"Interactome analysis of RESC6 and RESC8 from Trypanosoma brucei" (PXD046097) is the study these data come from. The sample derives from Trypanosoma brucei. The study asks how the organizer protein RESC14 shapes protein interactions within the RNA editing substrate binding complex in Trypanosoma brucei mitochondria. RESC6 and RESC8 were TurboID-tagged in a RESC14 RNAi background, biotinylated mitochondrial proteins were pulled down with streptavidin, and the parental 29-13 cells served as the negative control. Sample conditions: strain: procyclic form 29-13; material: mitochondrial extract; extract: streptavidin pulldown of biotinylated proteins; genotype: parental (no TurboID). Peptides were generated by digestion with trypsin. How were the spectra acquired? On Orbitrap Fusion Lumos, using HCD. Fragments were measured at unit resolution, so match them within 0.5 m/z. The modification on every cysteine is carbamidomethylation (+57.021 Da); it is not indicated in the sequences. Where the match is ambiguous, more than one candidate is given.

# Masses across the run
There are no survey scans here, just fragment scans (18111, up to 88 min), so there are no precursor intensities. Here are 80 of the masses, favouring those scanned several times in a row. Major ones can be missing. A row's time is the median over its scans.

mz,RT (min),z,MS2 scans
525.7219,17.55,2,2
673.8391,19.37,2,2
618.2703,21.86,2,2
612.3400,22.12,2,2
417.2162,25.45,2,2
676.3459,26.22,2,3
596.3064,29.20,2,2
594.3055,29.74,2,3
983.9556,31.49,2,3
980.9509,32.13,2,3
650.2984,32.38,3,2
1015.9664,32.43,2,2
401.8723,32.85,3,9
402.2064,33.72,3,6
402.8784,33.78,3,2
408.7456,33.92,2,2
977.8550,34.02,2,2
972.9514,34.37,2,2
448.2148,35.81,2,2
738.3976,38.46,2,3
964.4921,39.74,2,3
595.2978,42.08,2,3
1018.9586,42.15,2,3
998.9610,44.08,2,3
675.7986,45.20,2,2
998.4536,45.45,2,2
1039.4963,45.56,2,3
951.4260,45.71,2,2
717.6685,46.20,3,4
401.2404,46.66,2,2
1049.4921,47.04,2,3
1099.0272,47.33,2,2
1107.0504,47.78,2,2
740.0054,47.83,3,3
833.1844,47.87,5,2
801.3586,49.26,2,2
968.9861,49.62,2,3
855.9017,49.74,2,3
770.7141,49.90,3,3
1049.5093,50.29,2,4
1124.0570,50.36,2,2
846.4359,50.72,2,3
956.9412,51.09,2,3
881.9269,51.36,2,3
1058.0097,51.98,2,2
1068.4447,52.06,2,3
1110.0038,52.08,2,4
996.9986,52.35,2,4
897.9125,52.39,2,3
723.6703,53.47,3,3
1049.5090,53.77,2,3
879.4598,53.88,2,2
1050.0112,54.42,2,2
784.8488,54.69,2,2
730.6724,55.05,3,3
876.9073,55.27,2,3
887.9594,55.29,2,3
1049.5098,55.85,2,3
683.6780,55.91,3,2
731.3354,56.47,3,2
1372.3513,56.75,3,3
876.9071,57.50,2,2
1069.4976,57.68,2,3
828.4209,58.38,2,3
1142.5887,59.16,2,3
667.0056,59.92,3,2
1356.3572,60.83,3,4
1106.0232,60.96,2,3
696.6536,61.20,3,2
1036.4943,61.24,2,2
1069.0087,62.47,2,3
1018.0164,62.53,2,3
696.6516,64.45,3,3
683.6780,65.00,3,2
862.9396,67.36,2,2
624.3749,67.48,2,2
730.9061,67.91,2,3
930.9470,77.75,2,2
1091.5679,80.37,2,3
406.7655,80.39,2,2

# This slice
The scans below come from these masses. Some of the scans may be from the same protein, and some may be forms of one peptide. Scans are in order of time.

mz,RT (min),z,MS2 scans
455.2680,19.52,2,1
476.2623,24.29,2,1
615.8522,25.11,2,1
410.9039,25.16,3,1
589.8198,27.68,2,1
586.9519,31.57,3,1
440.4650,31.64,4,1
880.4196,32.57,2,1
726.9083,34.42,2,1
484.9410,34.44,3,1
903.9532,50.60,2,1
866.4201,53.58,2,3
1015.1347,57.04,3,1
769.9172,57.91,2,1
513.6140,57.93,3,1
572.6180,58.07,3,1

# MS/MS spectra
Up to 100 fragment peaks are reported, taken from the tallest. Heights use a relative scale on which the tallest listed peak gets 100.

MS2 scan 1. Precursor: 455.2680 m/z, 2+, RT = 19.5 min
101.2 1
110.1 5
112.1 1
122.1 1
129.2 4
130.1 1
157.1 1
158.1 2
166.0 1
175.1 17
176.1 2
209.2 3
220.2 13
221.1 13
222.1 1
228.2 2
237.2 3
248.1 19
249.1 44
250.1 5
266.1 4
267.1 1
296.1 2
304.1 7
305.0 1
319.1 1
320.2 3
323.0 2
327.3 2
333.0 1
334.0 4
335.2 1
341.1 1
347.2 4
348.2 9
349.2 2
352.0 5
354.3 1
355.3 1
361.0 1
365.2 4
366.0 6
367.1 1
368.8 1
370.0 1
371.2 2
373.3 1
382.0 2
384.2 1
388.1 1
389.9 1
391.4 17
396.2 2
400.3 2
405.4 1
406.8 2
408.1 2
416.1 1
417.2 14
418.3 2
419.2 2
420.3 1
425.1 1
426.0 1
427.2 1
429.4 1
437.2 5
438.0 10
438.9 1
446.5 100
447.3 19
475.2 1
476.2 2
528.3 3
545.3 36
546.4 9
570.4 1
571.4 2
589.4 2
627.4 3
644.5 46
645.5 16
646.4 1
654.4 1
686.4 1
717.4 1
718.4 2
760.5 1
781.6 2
Leading candidate: QHVKLER (0.99)
From: Acetyl-CoA carboxylase, putative (Tb08.10K10.720, Q57YR7)
Marked peaks: 175.1 -> y1 | 304.1 -> y2 | 417.2 -> y3 | 545.3 -> y4 | 644.5 -> y5 | 781.6 -> y6 | 391.4 -> y6(2+) | 266.1 -> b2 | 365.2 -> b3 | 528.3 -> y4-17 | 627.4 -> y5-17 | 248.1 -> b2-18 | 249.1 -> b2-17 | 347.2 -> b3-18 | 348.2 -> b3-17 | 476.2 -> b4-17 | 589.4 -> b5-17 | 718.4 -> b6-17 | 446.5 -> precursor-18(2+) | 110.1 -> imm. H | 418.3 -> y3 iso1 | 546.4 -> y4 iso1 | 645.5 -> y5 iso1

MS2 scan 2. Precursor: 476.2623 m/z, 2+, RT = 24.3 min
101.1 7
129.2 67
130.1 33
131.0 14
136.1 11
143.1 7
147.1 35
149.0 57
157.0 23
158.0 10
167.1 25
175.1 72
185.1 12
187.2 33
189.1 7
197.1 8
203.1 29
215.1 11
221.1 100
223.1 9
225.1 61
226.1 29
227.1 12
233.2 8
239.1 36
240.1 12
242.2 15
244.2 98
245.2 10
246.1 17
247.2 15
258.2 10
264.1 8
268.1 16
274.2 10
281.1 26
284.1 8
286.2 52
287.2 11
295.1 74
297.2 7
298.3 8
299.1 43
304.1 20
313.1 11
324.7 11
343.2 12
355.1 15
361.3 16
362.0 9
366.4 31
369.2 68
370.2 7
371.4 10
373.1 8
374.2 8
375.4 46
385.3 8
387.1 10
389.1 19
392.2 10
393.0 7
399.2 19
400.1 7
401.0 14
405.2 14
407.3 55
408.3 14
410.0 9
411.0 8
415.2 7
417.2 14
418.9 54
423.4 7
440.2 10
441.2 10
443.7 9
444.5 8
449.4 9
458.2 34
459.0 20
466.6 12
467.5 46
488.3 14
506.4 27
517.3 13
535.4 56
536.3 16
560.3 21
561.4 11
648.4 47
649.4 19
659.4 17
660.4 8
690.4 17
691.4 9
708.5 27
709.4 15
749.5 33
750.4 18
Leading candidate: DSTIKYPK (0.99)
From: Acetyl-CoA carboxylase, putative (Tb08.10K10.720, Q57YR7)
Marked peaks: 147.1 -> y1 | 244.2 -> y2 | 407.3 -> y3 | 535.4 -> y4 | 648.4 -> y5 | 749.5 -> y6 | 375.4 -> y6(2+) | 418.9 -> y7(2+) | 203.1 -> b2 | 304.1 -> b3 | 417.2 -> b4 | 708.5 -> b6 | 129.2 -> y1-18 | 185.1 -> b2-18 | 286.2 -> b3-18 | 399.2 -> b4-18 | 690.4 -> b6-18 | 175.1 -> a2 | 467.5 -> precursor-18(2+) | 136.1 -> imm. Y | 408.3 -> y3 iso1 | 536.3 -> y4 iso1 | 649.4 -> y5 iso1 | 691.4 -> b6-18 iso1 | 709.4 -> b6 iso1 | 750.4 -> y6 iso1

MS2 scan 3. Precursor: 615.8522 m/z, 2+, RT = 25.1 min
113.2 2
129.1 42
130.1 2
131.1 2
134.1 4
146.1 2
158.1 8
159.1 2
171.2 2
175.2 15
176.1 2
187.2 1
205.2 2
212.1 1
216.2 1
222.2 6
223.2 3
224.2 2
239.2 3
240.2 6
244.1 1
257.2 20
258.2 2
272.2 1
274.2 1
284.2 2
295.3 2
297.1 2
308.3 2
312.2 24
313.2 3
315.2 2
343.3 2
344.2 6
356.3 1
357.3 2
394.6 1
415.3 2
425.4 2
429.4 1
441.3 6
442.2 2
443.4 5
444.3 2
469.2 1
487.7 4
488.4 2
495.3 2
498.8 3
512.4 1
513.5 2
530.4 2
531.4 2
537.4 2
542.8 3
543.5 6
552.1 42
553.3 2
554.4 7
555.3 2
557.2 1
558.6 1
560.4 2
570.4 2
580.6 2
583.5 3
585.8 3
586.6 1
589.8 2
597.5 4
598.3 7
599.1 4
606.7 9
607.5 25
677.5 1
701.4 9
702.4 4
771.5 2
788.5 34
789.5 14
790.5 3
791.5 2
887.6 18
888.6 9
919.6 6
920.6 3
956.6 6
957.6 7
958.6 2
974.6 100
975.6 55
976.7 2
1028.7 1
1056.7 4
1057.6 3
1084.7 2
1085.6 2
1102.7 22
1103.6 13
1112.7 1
Leading candidate: KKSVSFLEHR (0.99)
From: Acetyl-CoA carboxylase, putative (Tb08.10K10.720, Q57YR7)
Marked peaks: 175.2 -> y1 | 312.2 -> y2 | 441.3 -> y3 | 554.4 -> y4 | 701.4 -> y5 | 788.5 -> y6 | 887.6 -> y7 | 974.6 -> y8 | 1102.7 -> y9 | 552.1 -> y9(2+) | 257.2 -> b2 | 344.2 -> b3 | 443.4 -> b4 | 530.4 -> b5 | 919.6 -> b8 | 1056.7 -> b9 | 158.1 -> y1-17 | 956.6 -> y8-18 | 957.6 -> y8-17 | 239.2 -> b2-18 | 240.2 -> b2-17 | 415.3 -> a4 | 606.7 -> precursor-18(2+) | 442.2 -> y3 iso1 | 444.3 -> b4 iso1 | 555.3 -> y4 iso1 | 702.4 -> y5 iso1 | 789.5 -> y6 iso1 | 888.6 -> y7 iso1 | 920.6 -> b8 iso1 | 958.6 -> y8-17 iso1 | 975.6 -> y8 iso1 | 1057.6 -> b9 iso1 | 1103.6 -> y9 iso1

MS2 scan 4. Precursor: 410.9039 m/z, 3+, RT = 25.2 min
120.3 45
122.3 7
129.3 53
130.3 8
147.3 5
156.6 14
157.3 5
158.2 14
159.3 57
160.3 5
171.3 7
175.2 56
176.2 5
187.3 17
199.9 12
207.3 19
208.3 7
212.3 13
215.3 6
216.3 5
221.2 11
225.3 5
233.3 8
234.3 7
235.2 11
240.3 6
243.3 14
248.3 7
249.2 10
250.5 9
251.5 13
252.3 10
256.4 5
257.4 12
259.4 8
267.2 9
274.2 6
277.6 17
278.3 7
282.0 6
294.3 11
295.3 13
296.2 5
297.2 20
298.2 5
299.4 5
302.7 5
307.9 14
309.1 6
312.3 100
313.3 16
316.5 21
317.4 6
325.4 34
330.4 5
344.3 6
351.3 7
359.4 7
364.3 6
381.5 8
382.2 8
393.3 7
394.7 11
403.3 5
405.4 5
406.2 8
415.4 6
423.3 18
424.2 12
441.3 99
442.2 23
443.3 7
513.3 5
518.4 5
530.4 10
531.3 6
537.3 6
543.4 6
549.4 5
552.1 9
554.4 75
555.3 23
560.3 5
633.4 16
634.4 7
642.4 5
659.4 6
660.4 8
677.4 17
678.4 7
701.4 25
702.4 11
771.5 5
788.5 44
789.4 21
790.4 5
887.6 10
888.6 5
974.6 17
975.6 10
Same neutral mass as scan 3, at another charge and at about the same time. The peaks in common include that scan's y2, y3, y4, y5, y6, y7, y8 and y9(2+).
Leading candidate: KKSVSFLEHR (0.99)
From: Acetyl-CoA carboxylase, putative (Tb08.10K10.720, Q57YR7)
Marked peaks: 175.2 -> y1 | 312.3 -> y2 | 156.6 -> y2(2+) | 441.3 -> y3 | 554.4 -> y4 | 701.4 -> y5 | 351.3 -> y5(2+) | 788.5 -> y6 | 394.7 -> y6(2+) | 887.6 -> y7 | 974.6 -> y8 | 552.1 -> y9(2+) | 129.3 -> b2(2+) | 344.3 -> b3 | 530.4 -> b5 | 677.4 -> b6 | 295.3 -> y2-17 | 423.3 -> y3-18 | 537.3 -> y4-17 | 659.4 -> b6-18 | 120.3 -> imm. F | 442.2 -> y3 iso1 | 555.3 -> y4 iso1 | 678.4 -> b6 iso1 | 702.4 -> y5 iso1 | 789.4 -> y6 iso1 | 888.6 -> y7 iso1 | 975.6 -> y8 iso1

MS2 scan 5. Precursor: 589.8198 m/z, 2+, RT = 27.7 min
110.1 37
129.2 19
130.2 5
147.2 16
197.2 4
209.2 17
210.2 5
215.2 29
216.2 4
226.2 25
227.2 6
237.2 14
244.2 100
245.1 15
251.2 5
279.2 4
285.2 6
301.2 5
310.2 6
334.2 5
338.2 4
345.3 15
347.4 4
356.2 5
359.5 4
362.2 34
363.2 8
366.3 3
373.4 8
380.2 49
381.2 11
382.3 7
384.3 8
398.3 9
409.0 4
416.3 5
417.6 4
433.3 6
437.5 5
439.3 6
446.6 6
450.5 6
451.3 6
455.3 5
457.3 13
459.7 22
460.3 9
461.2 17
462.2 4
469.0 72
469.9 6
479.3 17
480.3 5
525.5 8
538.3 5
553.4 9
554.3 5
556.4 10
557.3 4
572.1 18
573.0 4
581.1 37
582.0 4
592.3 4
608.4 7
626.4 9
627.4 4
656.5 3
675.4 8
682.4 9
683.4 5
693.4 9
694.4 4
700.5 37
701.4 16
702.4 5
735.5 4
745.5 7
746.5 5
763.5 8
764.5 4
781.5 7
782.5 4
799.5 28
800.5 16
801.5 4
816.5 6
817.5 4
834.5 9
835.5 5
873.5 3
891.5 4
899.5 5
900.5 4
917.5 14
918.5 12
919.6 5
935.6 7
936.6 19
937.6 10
Leading candidate: EIHVFHATPK (0.99)
From: Acetyl-CoA carboxylase, putative (Tb08.10K10.720, Q57YR7)
Marked peaks: 147.2 -> y1 | 244.2 -> y2 | 345.3 -> y3 | 416.3 -> y4 | 553.4 -> y5 | 700.5 -> y6 | 799.5 -> y7 | 936.6 -> y8 | 469.0 -> y8(2+) | 380.2 -> b3 | 479.3 -> b4 | 626.4 -> b5 | 763.5 -> b6 | 834.5 -> b7 | 935.6 -> b8 | 129.2 -> y1-18 | 226.2 -> y2-18 | 398.3 -> y4-18 | 682.4 -> y6-18 | 781.5 -> y7-18 | 362.2 -> b3-18 | 608.4 -> b5-18 | 745.5 -> b6-18 | 816.5 -> b7-18 | 917.5 -> b8-18 | 215.2 -> a2 | 735.5 -> a6 | 581.1 -> precursor-18(2+) | 110.1 -> imm. H | 363.2 -> b3-18 iso1 | 381.2 -> b3 iso1 | 480.3 -> b4 iso1 | 627.4 -> b5 iso1 | 701.4 -> y6 iso1 | 764.5 -> b6 iso1 | 800.5 -> y7 iso1 | 817.5 -> b7-18 iso1 | 835.5 -> b7 iso1 | 937.6 -> y8 iso1

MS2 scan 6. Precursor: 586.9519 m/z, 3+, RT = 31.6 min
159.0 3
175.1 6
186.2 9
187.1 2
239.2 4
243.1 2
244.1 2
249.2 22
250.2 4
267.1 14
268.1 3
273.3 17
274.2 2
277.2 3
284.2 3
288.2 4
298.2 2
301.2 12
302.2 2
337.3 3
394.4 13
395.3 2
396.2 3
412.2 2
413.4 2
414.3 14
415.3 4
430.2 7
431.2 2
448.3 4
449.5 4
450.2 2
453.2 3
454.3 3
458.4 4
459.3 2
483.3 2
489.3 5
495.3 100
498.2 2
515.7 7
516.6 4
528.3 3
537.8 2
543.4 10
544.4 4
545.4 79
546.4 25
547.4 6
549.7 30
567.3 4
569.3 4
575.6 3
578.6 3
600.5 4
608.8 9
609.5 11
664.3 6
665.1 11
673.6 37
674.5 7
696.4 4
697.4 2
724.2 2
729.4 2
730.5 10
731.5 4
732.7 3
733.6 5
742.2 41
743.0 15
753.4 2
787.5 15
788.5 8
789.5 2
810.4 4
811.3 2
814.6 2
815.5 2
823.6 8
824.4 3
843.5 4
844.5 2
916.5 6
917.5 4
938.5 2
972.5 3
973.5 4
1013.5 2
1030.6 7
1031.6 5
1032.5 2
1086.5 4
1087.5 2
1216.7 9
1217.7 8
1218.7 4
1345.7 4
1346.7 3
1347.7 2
Leading candidate: IYHEWNEGGKPCLR (0.99)
From: Acetyl-CoA carboxylase, putative (Tb08.10K10.720, Q57YR7)
Marked peaks: 175.1 -> y1 | 288.2 -> y2 | 448.3 -> y3 | 545.4 -> y4 | 273.3 -> y4(2+) | 730.5 -> y6 | 787.5 -> y7 | 394.4 -> y7(2+) | 916.5 -> y8 | 1030.6 -> y9 | 1216.7 -> y10 | 608.8 -> y10(2+) | 1345.7 -> y11 | 742.2 -> y12(2+) | 495.3 -> y12(3+) | 823.6 -> y13(2+) | 549.7 -> y13(3+) | 277.2 -> b2 | 414.3 -> b3 | 543.4 -> b4 | 729.4 -> b5 | 843.5 -> b6 | 972.5 -> b7 | 1086.5 -> b9 | 528.3 -> y4-17 | 396.2 -> b3-18 | 249.2 -> a2 | 673.6 -> y11(2+) or y5 | 415.3 -> b3 iso1 | 544.4 -> b4 iso1 | 546.4 -> y4 iso1 | 731.5 -> y6 iso1 | 788.5 -> y7 iso1 | 844.5 -> b6 iso1 | 917.5 -> y8 iso1 | 1031.6 -> y9 iso1 | 1087.5 -> b9 iso1 | 1217.7 -> y10 iso1 | 1346.7 -> y11 iso1

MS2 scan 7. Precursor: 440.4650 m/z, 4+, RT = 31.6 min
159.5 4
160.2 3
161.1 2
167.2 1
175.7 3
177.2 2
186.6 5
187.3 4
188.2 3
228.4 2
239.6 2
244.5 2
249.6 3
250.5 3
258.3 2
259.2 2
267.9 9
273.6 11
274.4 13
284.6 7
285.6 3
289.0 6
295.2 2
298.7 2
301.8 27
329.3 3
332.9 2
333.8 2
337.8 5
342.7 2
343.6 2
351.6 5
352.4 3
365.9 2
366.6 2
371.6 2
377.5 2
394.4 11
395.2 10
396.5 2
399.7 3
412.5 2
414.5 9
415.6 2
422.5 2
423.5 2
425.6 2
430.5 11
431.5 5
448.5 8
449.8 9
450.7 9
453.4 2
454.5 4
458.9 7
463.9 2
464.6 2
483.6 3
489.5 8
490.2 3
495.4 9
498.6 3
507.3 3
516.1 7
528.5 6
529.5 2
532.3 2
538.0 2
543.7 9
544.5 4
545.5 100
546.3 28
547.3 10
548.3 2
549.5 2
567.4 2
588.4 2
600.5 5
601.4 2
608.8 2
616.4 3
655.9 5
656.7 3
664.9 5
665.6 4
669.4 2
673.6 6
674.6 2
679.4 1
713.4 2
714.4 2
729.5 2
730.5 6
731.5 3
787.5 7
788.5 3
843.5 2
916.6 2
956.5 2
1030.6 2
The same neutral mass as scan 6, at another charge and at about the same time. Recurring here: that scan's y3, y4, y4(2+), y6, y7, y7(2+), y8 and y12(3+).
Leading candidate: IYHEWNEGGKPCLR (0.99)
From: Acetyl-CoA carboxylase, putative (Tb08.10K10.720, Q57YR7)
Marked peaks: 448.5 -> y3 | 545.5 -> y4 | 273.6 -> y4(2+) | 730.5 -> y6 | 787.5 -> y7 | 394.4 -> y7(2+) | 916.6 -> y8 | 458.9 -> y8(2+) | 495.4 -> y12(3+) | 414.5 -> b3 | 729.5 -> b5 | 843.5 -> b6 | 430.5 -> y3-18 | 415.6 -> b3 iso1 | 546.3 -> y4 iso1 | 731.5 -> y6 iso1 | 788.5 -> y7 iso1

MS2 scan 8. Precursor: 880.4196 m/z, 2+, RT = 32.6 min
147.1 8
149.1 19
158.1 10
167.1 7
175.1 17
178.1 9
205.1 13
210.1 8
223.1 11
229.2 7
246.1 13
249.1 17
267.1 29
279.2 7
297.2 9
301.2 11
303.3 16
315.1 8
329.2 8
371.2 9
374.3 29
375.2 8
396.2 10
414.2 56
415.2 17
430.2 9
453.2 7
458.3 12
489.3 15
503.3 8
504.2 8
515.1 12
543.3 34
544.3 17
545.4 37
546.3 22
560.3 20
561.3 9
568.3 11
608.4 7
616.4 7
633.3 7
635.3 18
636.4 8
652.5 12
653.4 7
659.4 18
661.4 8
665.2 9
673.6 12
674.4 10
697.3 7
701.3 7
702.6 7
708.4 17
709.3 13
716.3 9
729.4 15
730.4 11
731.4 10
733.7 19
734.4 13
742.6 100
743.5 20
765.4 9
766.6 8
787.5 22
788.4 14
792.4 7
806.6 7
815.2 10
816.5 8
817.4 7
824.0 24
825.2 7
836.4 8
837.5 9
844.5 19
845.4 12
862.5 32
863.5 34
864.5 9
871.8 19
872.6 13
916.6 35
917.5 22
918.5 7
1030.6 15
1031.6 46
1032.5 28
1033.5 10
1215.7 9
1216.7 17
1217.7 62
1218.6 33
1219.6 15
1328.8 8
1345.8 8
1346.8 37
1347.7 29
Relative to scan 6, this peptide measures about 0.99 Da heavier. The peaks in common include scan 6's b4, b5, y1, y4, y7, y8, y12(2+) and y13(2+).
Leading candidate: IYHEWN[Deamidated]EGGKPCLR (0.95)
From: Acetyl-CoA carboxylase, putative (Tb08.10K10.720, Q57YR7)
Marked peaks: 175.1 -> y1 | 545.4 -> y4 | 673.6 -> y5 | 787.5 -> y7 | 916.6 -> y8 | 1031.6 -> y9 | 1217.7 -> y10 | 1346.8 -> y11 | 742.6 -> y12(2+) | 824.0 -> y13(2+) | 414.2 -> b3 | 543.3 -> b4 | 729.4 -> b5 | 844.5 -> b6 | 1030.6 -> b8 | 1215.7 -> b10 | 608.4 -> b10(2+) | 430.2 -> y3-18 | 1328.8 -> y11-18 | 396.2 -> b3-18 | 249.1 -> a2 | 701.3 -> a5 | 816.5 -> a6 | 871.8 -> precursor-18(2+) | 415.2 -> b3 iso1 | 788.4 -> y7 iso1 | 845.4 -> b6 iso1 | 917.5 -> y8 iso1 | 1032.5 -> y9 iso1 | 1218.6 -> y10 iso1 | 1347.7 -> y11 iso1

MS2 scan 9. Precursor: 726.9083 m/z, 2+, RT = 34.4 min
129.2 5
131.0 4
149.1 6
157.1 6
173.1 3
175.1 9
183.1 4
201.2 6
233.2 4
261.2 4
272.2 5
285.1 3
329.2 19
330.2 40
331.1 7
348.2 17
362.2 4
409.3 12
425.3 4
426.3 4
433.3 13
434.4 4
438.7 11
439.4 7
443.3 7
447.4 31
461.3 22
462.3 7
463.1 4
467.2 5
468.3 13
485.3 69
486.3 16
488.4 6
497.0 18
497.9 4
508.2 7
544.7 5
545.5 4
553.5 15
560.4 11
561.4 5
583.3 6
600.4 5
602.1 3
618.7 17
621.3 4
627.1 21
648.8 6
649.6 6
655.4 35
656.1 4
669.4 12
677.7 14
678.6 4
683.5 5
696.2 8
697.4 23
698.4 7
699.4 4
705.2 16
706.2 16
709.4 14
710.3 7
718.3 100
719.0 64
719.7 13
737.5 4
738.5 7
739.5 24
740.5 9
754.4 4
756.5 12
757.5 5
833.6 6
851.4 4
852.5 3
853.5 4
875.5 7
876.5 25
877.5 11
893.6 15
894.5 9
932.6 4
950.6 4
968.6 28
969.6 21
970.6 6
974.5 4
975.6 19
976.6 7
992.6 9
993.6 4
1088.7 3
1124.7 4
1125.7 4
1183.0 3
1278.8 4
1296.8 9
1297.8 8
Leading candidate: VTFIVHGVDRGPR (0.99)
From: Acetyl-CoA carboxylase, putative (Tb08.10K10.720, Q57YR7)
Marked peaks: 175.1 -> y1 | 272.2 -> y2 | 329.2 -> y3 | 485.3 -> y4 | 600.4 -> y5 | 756.5 -> y7 | 893.6 -> y8 | 447.4 -> y8(2+) | 992.6 -> y9 | 497.0 -> y9(2+) | 553.5 -> y10(2+) | 627.1 -> y11(2+) | 677.7 -> y12(2+) | 201.2 -> b2 | 348.2 -> b3 | 461.3 -> b4 | 560.4 -> b5 | 697.4 -> b6 | 754.4 -> b7 | 853.5 -> b8 | 968.6 -> b9 | 1124.7 -> b10 | 1278.8 -> b12 | 157.1 -> y1-18 | 467.2 -> y4-18 | 468.3 -> y4-17 | 583.3 -> y5-17 | 738.5 -> y7-18 | 739.5 -> y7-17 | 875.5 -> y8-18 | 876.5 -> y8-17 | 974.5 -> y9-18 | 975.6 -> y9-17 | 1088.7 -> y10-17 | 183.1 -> b2-18 | 330.2 -> b3-18 | 443.3 -> b4-18 | 950.6 -> b9-18 | 173.1 -> a2 | 433.3 -> a4 | 718.3 -> precursor-18(2+) | 462.3 -> b4 iso1 | 486.3 -> y4 iso1 | 561.4 -> b5 iso1 | 698.4 -> b6 iso1 | 740.5 -> y7-17 iso1 | 757.5 -> y7 iso1 | 877.5 -> y8-17 iso1 | 894.5 -> y8 iso1 | 969.6 -> b9 iso1 | 976.6 -> y9-17 iso1 | 993.6 -> y9 iso1

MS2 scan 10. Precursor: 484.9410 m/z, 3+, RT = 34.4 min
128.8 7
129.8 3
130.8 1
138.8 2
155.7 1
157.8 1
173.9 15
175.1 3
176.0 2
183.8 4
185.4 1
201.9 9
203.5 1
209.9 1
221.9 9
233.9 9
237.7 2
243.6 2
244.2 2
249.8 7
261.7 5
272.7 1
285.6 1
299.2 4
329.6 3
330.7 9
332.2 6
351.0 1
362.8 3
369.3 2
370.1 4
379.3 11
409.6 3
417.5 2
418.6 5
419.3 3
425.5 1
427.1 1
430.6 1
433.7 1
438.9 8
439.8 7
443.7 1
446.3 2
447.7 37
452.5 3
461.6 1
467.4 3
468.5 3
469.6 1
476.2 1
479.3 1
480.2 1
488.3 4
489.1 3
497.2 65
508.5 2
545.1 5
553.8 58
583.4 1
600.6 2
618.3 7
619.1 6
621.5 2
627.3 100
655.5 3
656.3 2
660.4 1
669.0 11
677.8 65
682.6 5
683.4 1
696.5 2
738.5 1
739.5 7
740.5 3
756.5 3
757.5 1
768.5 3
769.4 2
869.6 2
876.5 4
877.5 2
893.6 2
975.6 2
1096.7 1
The same neutral mass as scan 9, at another charge and at about the same time. Recurring here: scan 9's y7, y8(2+), y9(2+), y11(2+) and y12(2+).
Leading candidate: VTFIVHGVDRGPR (0.99)
From: Acetyl-CoA carboxylase, putative (Tb08.10K10.720, Q57YR7)
Marked peaks: 233.9 -> y6(3+) | 756.5 -> y7 | 447.7 -> y8(2+) | 497.2 -> y9(2+) | 627.3 -> y11(2+) | 677.8 -> y12(2+) | 553.8 -> y10(2+) or b10-18(2+) | 757.5 -> y7 iso1

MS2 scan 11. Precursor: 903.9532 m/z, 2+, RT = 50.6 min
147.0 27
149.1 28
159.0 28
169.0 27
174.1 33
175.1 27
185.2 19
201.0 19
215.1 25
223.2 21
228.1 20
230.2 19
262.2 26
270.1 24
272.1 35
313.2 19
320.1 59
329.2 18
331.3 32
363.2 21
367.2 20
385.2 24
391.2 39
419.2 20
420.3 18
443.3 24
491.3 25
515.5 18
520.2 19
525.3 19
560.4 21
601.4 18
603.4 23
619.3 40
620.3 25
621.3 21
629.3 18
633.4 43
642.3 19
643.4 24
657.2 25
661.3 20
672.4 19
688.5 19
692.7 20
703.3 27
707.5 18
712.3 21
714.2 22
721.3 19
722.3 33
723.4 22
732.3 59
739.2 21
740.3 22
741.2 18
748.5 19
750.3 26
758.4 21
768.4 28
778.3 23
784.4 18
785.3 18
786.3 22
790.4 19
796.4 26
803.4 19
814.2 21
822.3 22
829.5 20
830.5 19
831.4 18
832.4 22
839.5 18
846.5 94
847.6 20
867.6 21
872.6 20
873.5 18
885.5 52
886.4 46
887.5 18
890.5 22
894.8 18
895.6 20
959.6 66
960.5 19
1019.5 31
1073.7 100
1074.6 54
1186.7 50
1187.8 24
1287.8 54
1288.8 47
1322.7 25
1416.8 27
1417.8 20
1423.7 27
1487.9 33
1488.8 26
Leading candidate: TW[Dioxidation]AETLNLNLQQTSR (0.90)
From: Acetyl-CoA carboxylase, putative (Tb08.10K10.720, Q57YR7)
Marked peaks: 262.2 -> y2 | 491.3 -> y4 | 619.3 -> y5 | 732.3 -> y6 | 846.5 -> y7 | 959.6 -> y8 | 1073.7 -> y9 | 1186.7 -> y10 | 1287.8 -> y11 | 1416.8 -> y12 | 1487.9 -> y13 | 320.1 -> b2 | 391.2 -> b3 | 520.2 -> b4 | 621.3 -> b5 | 603.4 -> b5-18 | 363.2 -> y3 or a3 | 847.6 -> y7 iso1 | 960.5 -> y8 iso1 | 1074.6 -> y9 iso1 | 1187.8 -> y10 iso1 | 1288.8 -> y11 iso1 | 1417.8 -> y12 iso1 | 1488.8 -> y13 iso1

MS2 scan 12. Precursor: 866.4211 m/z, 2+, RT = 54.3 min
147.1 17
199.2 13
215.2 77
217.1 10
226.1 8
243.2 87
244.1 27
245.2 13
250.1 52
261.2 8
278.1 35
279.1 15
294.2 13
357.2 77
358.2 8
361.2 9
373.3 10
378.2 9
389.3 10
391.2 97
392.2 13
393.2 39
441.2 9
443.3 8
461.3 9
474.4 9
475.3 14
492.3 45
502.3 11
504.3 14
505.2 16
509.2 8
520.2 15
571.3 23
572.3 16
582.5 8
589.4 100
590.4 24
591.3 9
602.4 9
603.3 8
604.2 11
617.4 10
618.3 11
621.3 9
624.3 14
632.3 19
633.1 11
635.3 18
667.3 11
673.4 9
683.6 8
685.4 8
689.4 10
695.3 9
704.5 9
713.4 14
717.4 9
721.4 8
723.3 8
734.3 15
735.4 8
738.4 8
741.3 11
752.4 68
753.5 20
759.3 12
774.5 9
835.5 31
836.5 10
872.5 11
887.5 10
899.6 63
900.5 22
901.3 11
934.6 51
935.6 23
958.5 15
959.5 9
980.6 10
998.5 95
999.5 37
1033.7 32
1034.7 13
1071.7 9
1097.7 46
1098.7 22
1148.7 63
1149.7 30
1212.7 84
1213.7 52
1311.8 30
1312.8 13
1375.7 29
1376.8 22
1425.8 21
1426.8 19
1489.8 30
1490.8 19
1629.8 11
Leading candidate: LENYDVVM[Oxidation]YPTPFK (0.99)
From: Acetyl-CoA carboxylase, putative (Tb08.10K10.720, Q57YR7)
Marked peaks: 147.1 -> y1 | 294.2 -> y2 | 391.2 -> y3 | 492.3 -> y4 | 589.4 -> y5 | 752.4 -> y6 | 899.6 -> y7 | 998.5 -> y8 | 1097.7 -> y9 | 1212.7 -> y10 | 1375.7 -> y11 | 1489.8 -> y12 | 243.2 -> b2 | 357.2 -> b3 | 520.2 -> b4 | 635.3 -> b5 | 734.3 -> b6 | 373.3 -> y3-18 | 474.4 -> y4-18 | 475.3 -> y4-17 | 571.3 -> y5-18 | 502.3 -> b4-18 | 617.4 -> b5-18 | 618.3 -> b5-17 | 717.4 -> b6-17 | 215.2 -> a2 | 980.6 -> b8 or y8-18 | 358.2 -> b3 iso1 | 392.2 -> y3 iso1 | 590.4 -> y5 iso1 | 735.4 -> b6 iso1 | 753.5 -> y6 iso1 | 900.5 -> y7 iso1 | 999.5 -> y8 iso1 | 1098.7 -> y9 iso1 | 1213.7 -> y10 iso1 | 1376.8 -> y11 iso1 | 1490.8 -> y12 iso1

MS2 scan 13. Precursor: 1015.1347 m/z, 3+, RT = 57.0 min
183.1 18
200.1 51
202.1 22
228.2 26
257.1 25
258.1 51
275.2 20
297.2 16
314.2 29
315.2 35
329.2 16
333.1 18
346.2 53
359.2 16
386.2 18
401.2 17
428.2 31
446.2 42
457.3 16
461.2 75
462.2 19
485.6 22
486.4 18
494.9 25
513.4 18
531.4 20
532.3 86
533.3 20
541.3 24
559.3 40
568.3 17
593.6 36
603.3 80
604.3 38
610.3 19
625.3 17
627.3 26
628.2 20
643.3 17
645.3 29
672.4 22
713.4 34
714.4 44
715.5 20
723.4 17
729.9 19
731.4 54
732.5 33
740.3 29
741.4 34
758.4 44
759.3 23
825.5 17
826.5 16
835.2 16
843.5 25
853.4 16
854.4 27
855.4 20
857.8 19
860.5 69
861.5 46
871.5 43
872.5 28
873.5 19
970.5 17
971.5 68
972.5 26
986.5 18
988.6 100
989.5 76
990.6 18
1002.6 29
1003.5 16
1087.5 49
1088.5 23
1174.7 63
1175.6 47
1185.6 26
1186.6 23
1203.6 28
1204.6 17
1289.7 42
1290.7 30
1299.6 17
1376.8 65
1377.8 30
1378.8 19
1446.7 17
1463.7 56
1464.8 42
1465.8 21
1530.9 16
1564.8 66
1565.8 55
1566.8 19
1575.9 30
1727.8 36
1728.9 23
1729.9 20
Leading candidate: AQNSEDILMNSLYTSSDSVQEQAADAQK (0.99)
From: Acetyl-CoA carboxylase, putative (Tb08.10K10.720, Q57YR7)
Marked peaks: 275.2 -> y2 | 346.2 -> y3 | 461.2 -> y4 | 532.3 -> y5 | 603.3 -> y6 | 731.4 -> y7 | 860.5 -> y8 | 988.6 -> y9 | 494.9 -> y9(2+) | 1087.5 -> y10 | 1174.7 -> y11 | 1289.7 -> y12 | 1376.8 -> y13 | 1463.7 -> y14 | 1564.8 -> y15 | 1727.8 -> y16 | 200.1 -> b2 | 314.2 -> b3 | 401.2 -> b4 | 645.3 -> b6 | 758.4 -> b7 | 871.5 -> b8 | 1002.6 -> b9 | 1203.6 -> b11 | 714.4 -> y7-17 | 971.5 -> y9-17 | 1446.7 -> y14-17 | 723.4 -> y14-18(2+) | 183.1 -> b2-17 | 297.2 -> b3-17 | 627.3 -> b6-18 | 740.3 -> b7-18 | 741.4 -> b7-17 | 853.4 -> b8-18 | 854.4 -> b8-17 | 1185.6 -> b11-18 | 1299.6 -> b12-17 | 825.5 -> b15-18(2+) | 843.5 -> a8 or y8-17 | 462.2 -> y4 iso1 | 533.3 -> y5 iso1 | 604.3 -> y6 iso1 | 715.5 -> y7-17 iso1 | 759.3 -> b7 iso1 | 861.5 -> y8 iso1 | 872.5 -> b8 iso1 | 972.5 -> y9-17 iso1 | 989.5 -> y9 iso1 | 1003.5 -> b9 iso1 | 1175.6 -> y11 iso1 | 1204.6 -> b11 iso1 | 1290.7 -> y12 iso1 | 1377.8 -> y13 iso1 | 1464.8 -> y14 iso1 | 1565.8 -> y15 iso1 | 1728.9 -> y16 iso1

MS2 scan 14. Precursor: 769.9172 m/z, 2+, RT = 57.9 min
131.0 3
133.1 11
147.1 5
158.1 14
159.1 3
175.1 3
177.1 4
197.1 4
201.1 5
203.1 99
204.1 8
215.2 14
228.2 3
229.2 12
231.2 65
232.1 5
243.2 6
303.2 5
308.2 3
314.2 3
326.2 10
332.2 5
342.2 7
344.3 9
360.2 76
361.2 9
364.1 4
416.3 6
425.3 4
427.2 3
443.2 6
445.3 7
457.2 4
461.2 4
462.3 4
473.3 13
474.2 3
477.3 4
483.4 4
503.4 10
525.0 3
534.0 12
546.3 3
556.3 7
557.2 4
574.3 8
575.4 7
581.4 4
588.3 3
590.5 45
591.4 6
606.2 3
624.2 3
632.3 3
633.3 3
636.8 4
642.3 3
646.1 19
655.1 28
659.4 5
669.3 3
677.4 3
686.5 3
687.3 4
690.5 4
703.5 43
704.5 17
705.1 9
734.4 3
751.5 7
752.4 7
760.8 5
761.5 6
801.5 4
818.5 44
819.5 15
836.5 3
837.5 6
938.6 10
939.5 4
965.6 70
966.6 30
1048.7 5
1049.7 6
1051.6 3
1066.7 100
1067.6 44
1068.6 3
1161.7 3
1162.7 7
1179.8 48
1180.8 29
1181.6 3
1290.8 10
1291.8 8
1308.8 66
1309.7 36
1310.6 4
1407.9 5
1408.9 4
Leading candidate: MVELTFDLSSLRK (0.99)
From: Acetyl-CoA carboxylase, putative (Tb08.10K10.720, Q57YR7)
Marked peaks: 147.1 -> y1 | 303.2 -> y2 | 416.3 -> y3 | 503.4 -> y4 | 590.5 -> y5 | 703.5 -> y6 | 818.5 -> y7 | 965.6 -> y8 | 483.4 -> y8(2+) | 1066.7 -> y9 | 534.0 -> y9(2+) | 1179.8 -> y10 | 1308.8 -> y11 | 655.1 -> y11(2+) | 1407.9 -> y12 | 231.2 -> b2 | 360.2 -> b3 | 473.3 -> b4 | 574.3 -> b5 | 836.5 -> b7 | 686.5 -> y6-17 | 801.5 -> y7-17 | 1048.7 -> y9-18 | 1049.7 -> y9-17 | 1161.7 -> y10-18 | 1162.7 -> y10-17 | 1290.8 -> y11-18 | 646.1 -> y11-18(2+) | 342.2 -> b3-18 | 556.3 -> b5-18 | 203.1 -> a2 | 332.2 -> a3 | 445.3 -> a4 | 546.3 -> a5 | 361.2 -> b3 iso1 | 474.2 -> b4 iso1 | 591.4 -> y5 iso1 | 704.5 -> y6 iso1 | 819.5 -> y7 iso1 | 966.6 -> y8 iso1 | 1067.6 -> y9 iso1 | 1180.8 -> y10 iso1 | 1309.7 -> y11 iso1 | 1408.9 -> y12 iso1

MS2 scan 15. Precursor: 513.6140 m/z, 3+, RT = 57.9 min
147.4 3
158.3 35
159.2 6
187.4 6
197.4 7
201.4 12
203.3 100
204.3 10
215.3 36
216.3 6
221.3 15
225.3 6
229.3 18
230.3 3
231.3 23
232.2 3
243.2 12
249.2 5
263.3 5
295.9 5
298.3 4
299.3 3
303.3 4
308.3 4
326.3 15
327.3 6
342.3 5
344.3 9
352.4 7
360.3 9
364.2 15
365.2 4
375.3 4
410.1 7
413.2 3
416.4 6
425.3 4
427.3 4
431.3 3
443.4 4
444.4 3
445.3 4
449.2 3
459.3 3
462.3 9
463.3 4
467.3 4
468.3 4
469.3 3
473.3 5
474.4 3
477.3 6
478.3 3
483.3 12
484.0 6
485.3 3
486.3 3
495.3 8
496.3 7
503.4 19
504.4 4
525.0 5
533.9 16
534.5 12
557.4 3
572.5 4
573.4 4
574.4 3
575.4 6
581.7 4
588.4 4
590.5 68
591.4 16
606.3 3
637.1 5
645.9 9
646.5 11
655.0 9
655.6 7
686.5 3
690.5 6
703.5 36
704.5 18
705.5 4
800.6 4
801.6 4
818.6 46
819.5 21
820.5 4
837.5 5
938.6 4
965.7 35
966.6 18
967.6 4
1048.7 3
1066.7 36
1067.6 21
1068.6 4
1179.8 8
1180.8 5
Same neutral mass as scan 14, in a different charge state and at about the same time. The peaks in common include that scan's y6, y7, y8, y8(2+), y9, y9(2+), y10 and y11(2+).
Leading candidate: MVELTFDLSSLRK (0.99)
From: Acetyl-CoA carboxylase, putative (Tb08.10K10.720, Q57YR7)
Marked peaks: 303.3 -> y2 | 416.4 -> y3 | 503.4 -> y4 | 590.5 -> y5 | 703.5 -> y6 | 818.6 -> y7 | 965.7 -> y8 | 483.3 -> y8(2+) | 1066.7 -> y9 | 533.9 -> y9(2+) | 1179.8 -> y10 | 655.0 -> y11(2+) | 231.3 -> b2 | 360.3 -> b3 | 473.3 -> b4 | 572.5 -> y5-18 | 573.4 -> y5-17 | 645.9 -> y11-18(2+) | 342.3 -> b3-18 | 203.3 -> a2 | 504.4 -> y4 iso1 | 591.4 -> y5 iso1 | 819.5 -> y7 iso1 | 966.6 -> y8 iso1 | 1067.6 -> y9 iso1 | 1180.8 -> y10 iso1

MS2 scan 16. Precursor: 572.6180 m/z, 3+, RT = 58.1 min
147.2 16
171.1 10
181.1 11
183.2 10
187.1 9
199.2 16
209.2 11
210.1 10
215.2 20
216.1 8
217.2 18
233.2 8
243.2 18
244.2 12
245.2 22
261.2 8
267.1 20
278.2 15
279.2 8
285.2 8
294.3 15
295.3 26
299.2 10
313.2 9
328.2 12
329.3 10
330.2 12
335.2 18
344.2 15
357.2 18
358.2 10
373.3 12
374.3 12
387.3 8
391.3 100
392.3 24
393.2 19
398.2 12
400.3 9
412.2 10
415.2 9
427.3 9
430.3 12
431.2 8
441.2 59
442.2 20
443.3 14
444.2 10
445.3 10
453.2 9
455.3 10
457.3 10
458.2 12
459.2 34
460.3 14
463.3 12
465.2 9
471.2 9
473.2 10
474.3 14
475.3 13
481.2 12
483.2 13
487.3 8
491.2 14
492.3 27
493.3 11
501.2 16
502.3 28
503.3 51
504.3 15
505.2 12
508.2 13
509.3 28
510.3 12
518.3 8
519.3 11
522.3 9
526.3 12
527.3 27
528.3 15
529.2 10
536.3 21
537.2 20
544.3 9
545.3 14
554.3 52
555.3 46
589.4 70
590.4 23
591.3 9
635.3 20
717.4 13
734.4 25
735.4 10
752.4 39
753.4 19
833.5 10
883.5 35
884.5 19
Relative to scan 12, the neutral mass is about 16.00 Da lighter. Recurring here: that scan's b5, b6, y1, y2, y3, y4, y5 and y6. Moved by the same mass: that scan's y7 to 883.5.
Leading candidate: LENYDVVMYPTPFK (0.99)
From: Acetyl-CoA carboxylase, putative (Tb08.10K10.720, Q57YR7)
Marked peaks: 147.2 -> y1 | 294.3 -> y2 | 391.3 -> y3 | 492.3 -> y4 | 589.4 -> y5 | 752.4 -> y6 | 883.5 -> y7 | 243.2 -> b2 | 357.2 -> b3 | 635.3 -> b5 | 734.4 -> b6 | 833.5 -> b7 | 373.3 -> y3-18 | 374.3 -> y3-17 | 502.3 -> b4-18 | 717.4 -> b6-17 | 215.2 -> a2 | 392.3 -> y3 iso1 | 493.3 -> y4 iso1 | 590.4 -> y5 iso1 | 753.4 -> y6 iso1 | 884.5 -> y7 iso1

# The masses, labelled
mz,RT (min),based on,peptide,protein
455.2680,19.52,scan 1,QHVKLER,Tb08.10K10.720
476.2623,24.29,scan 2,DSTIKYPK,Tb08.10K10.720
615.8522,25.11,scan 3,KKSVSFLEHR,Tb08.10K10.720
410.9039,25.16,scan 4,KKSVSFLEHR,Tb08.10K10.720
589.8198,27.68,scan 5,EIHVFHATPK,Tb08.10K10.720
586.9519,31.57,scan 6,IYHEWNEGGKPCLR,Tb08.10K10.720
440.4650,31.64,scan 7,IYHEWNEGGKPCLR,Tb08.10K10.720
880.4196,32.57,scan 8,IYHEWN[Deamidated]EGGKPCLR,Tb08.10K10.720
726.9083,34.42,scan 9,VTFIVHGVDRGPR,Tb08.10K10.720
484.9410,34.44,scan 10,VTFIVHGVDRGPR,Tb08.10K10.720
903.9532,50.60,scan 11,TW[Dioxidation]AETLNLNLQQTSR,Tb08.10K10.720
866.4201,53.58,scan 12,LENYDVVM[Oxidation]YPTPFK,Tb08.10K10.720
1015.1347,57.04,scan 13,AQNSEDILMNSLYTSSDSVQEQAADAQK,Tb08.10K10.720
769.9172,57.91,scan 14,MVELTFDLSSLRK,Tb08.10K10.720
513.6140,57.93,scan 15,MVELTFDLSSLRK,Tb08.10K10.720
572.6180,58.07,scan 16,LENYDVVMYPTPFK,Tb08.10K10.720

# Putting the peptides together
- Scans 1, 2, 3, 4, 5, 6, 7, 8, 9, 10, 11, 12, 13, 14, 15 and 16: 10 peptides of Acetyl-CoA carboxylase, putative (Tb08.10K10.720, Q57YR7). These scans cover residues 1067-1081, 1118-1137, 1169-1202, 1244-1251, 1259-1271, 1323-1336 and 1338-1365 of its 2181 residues.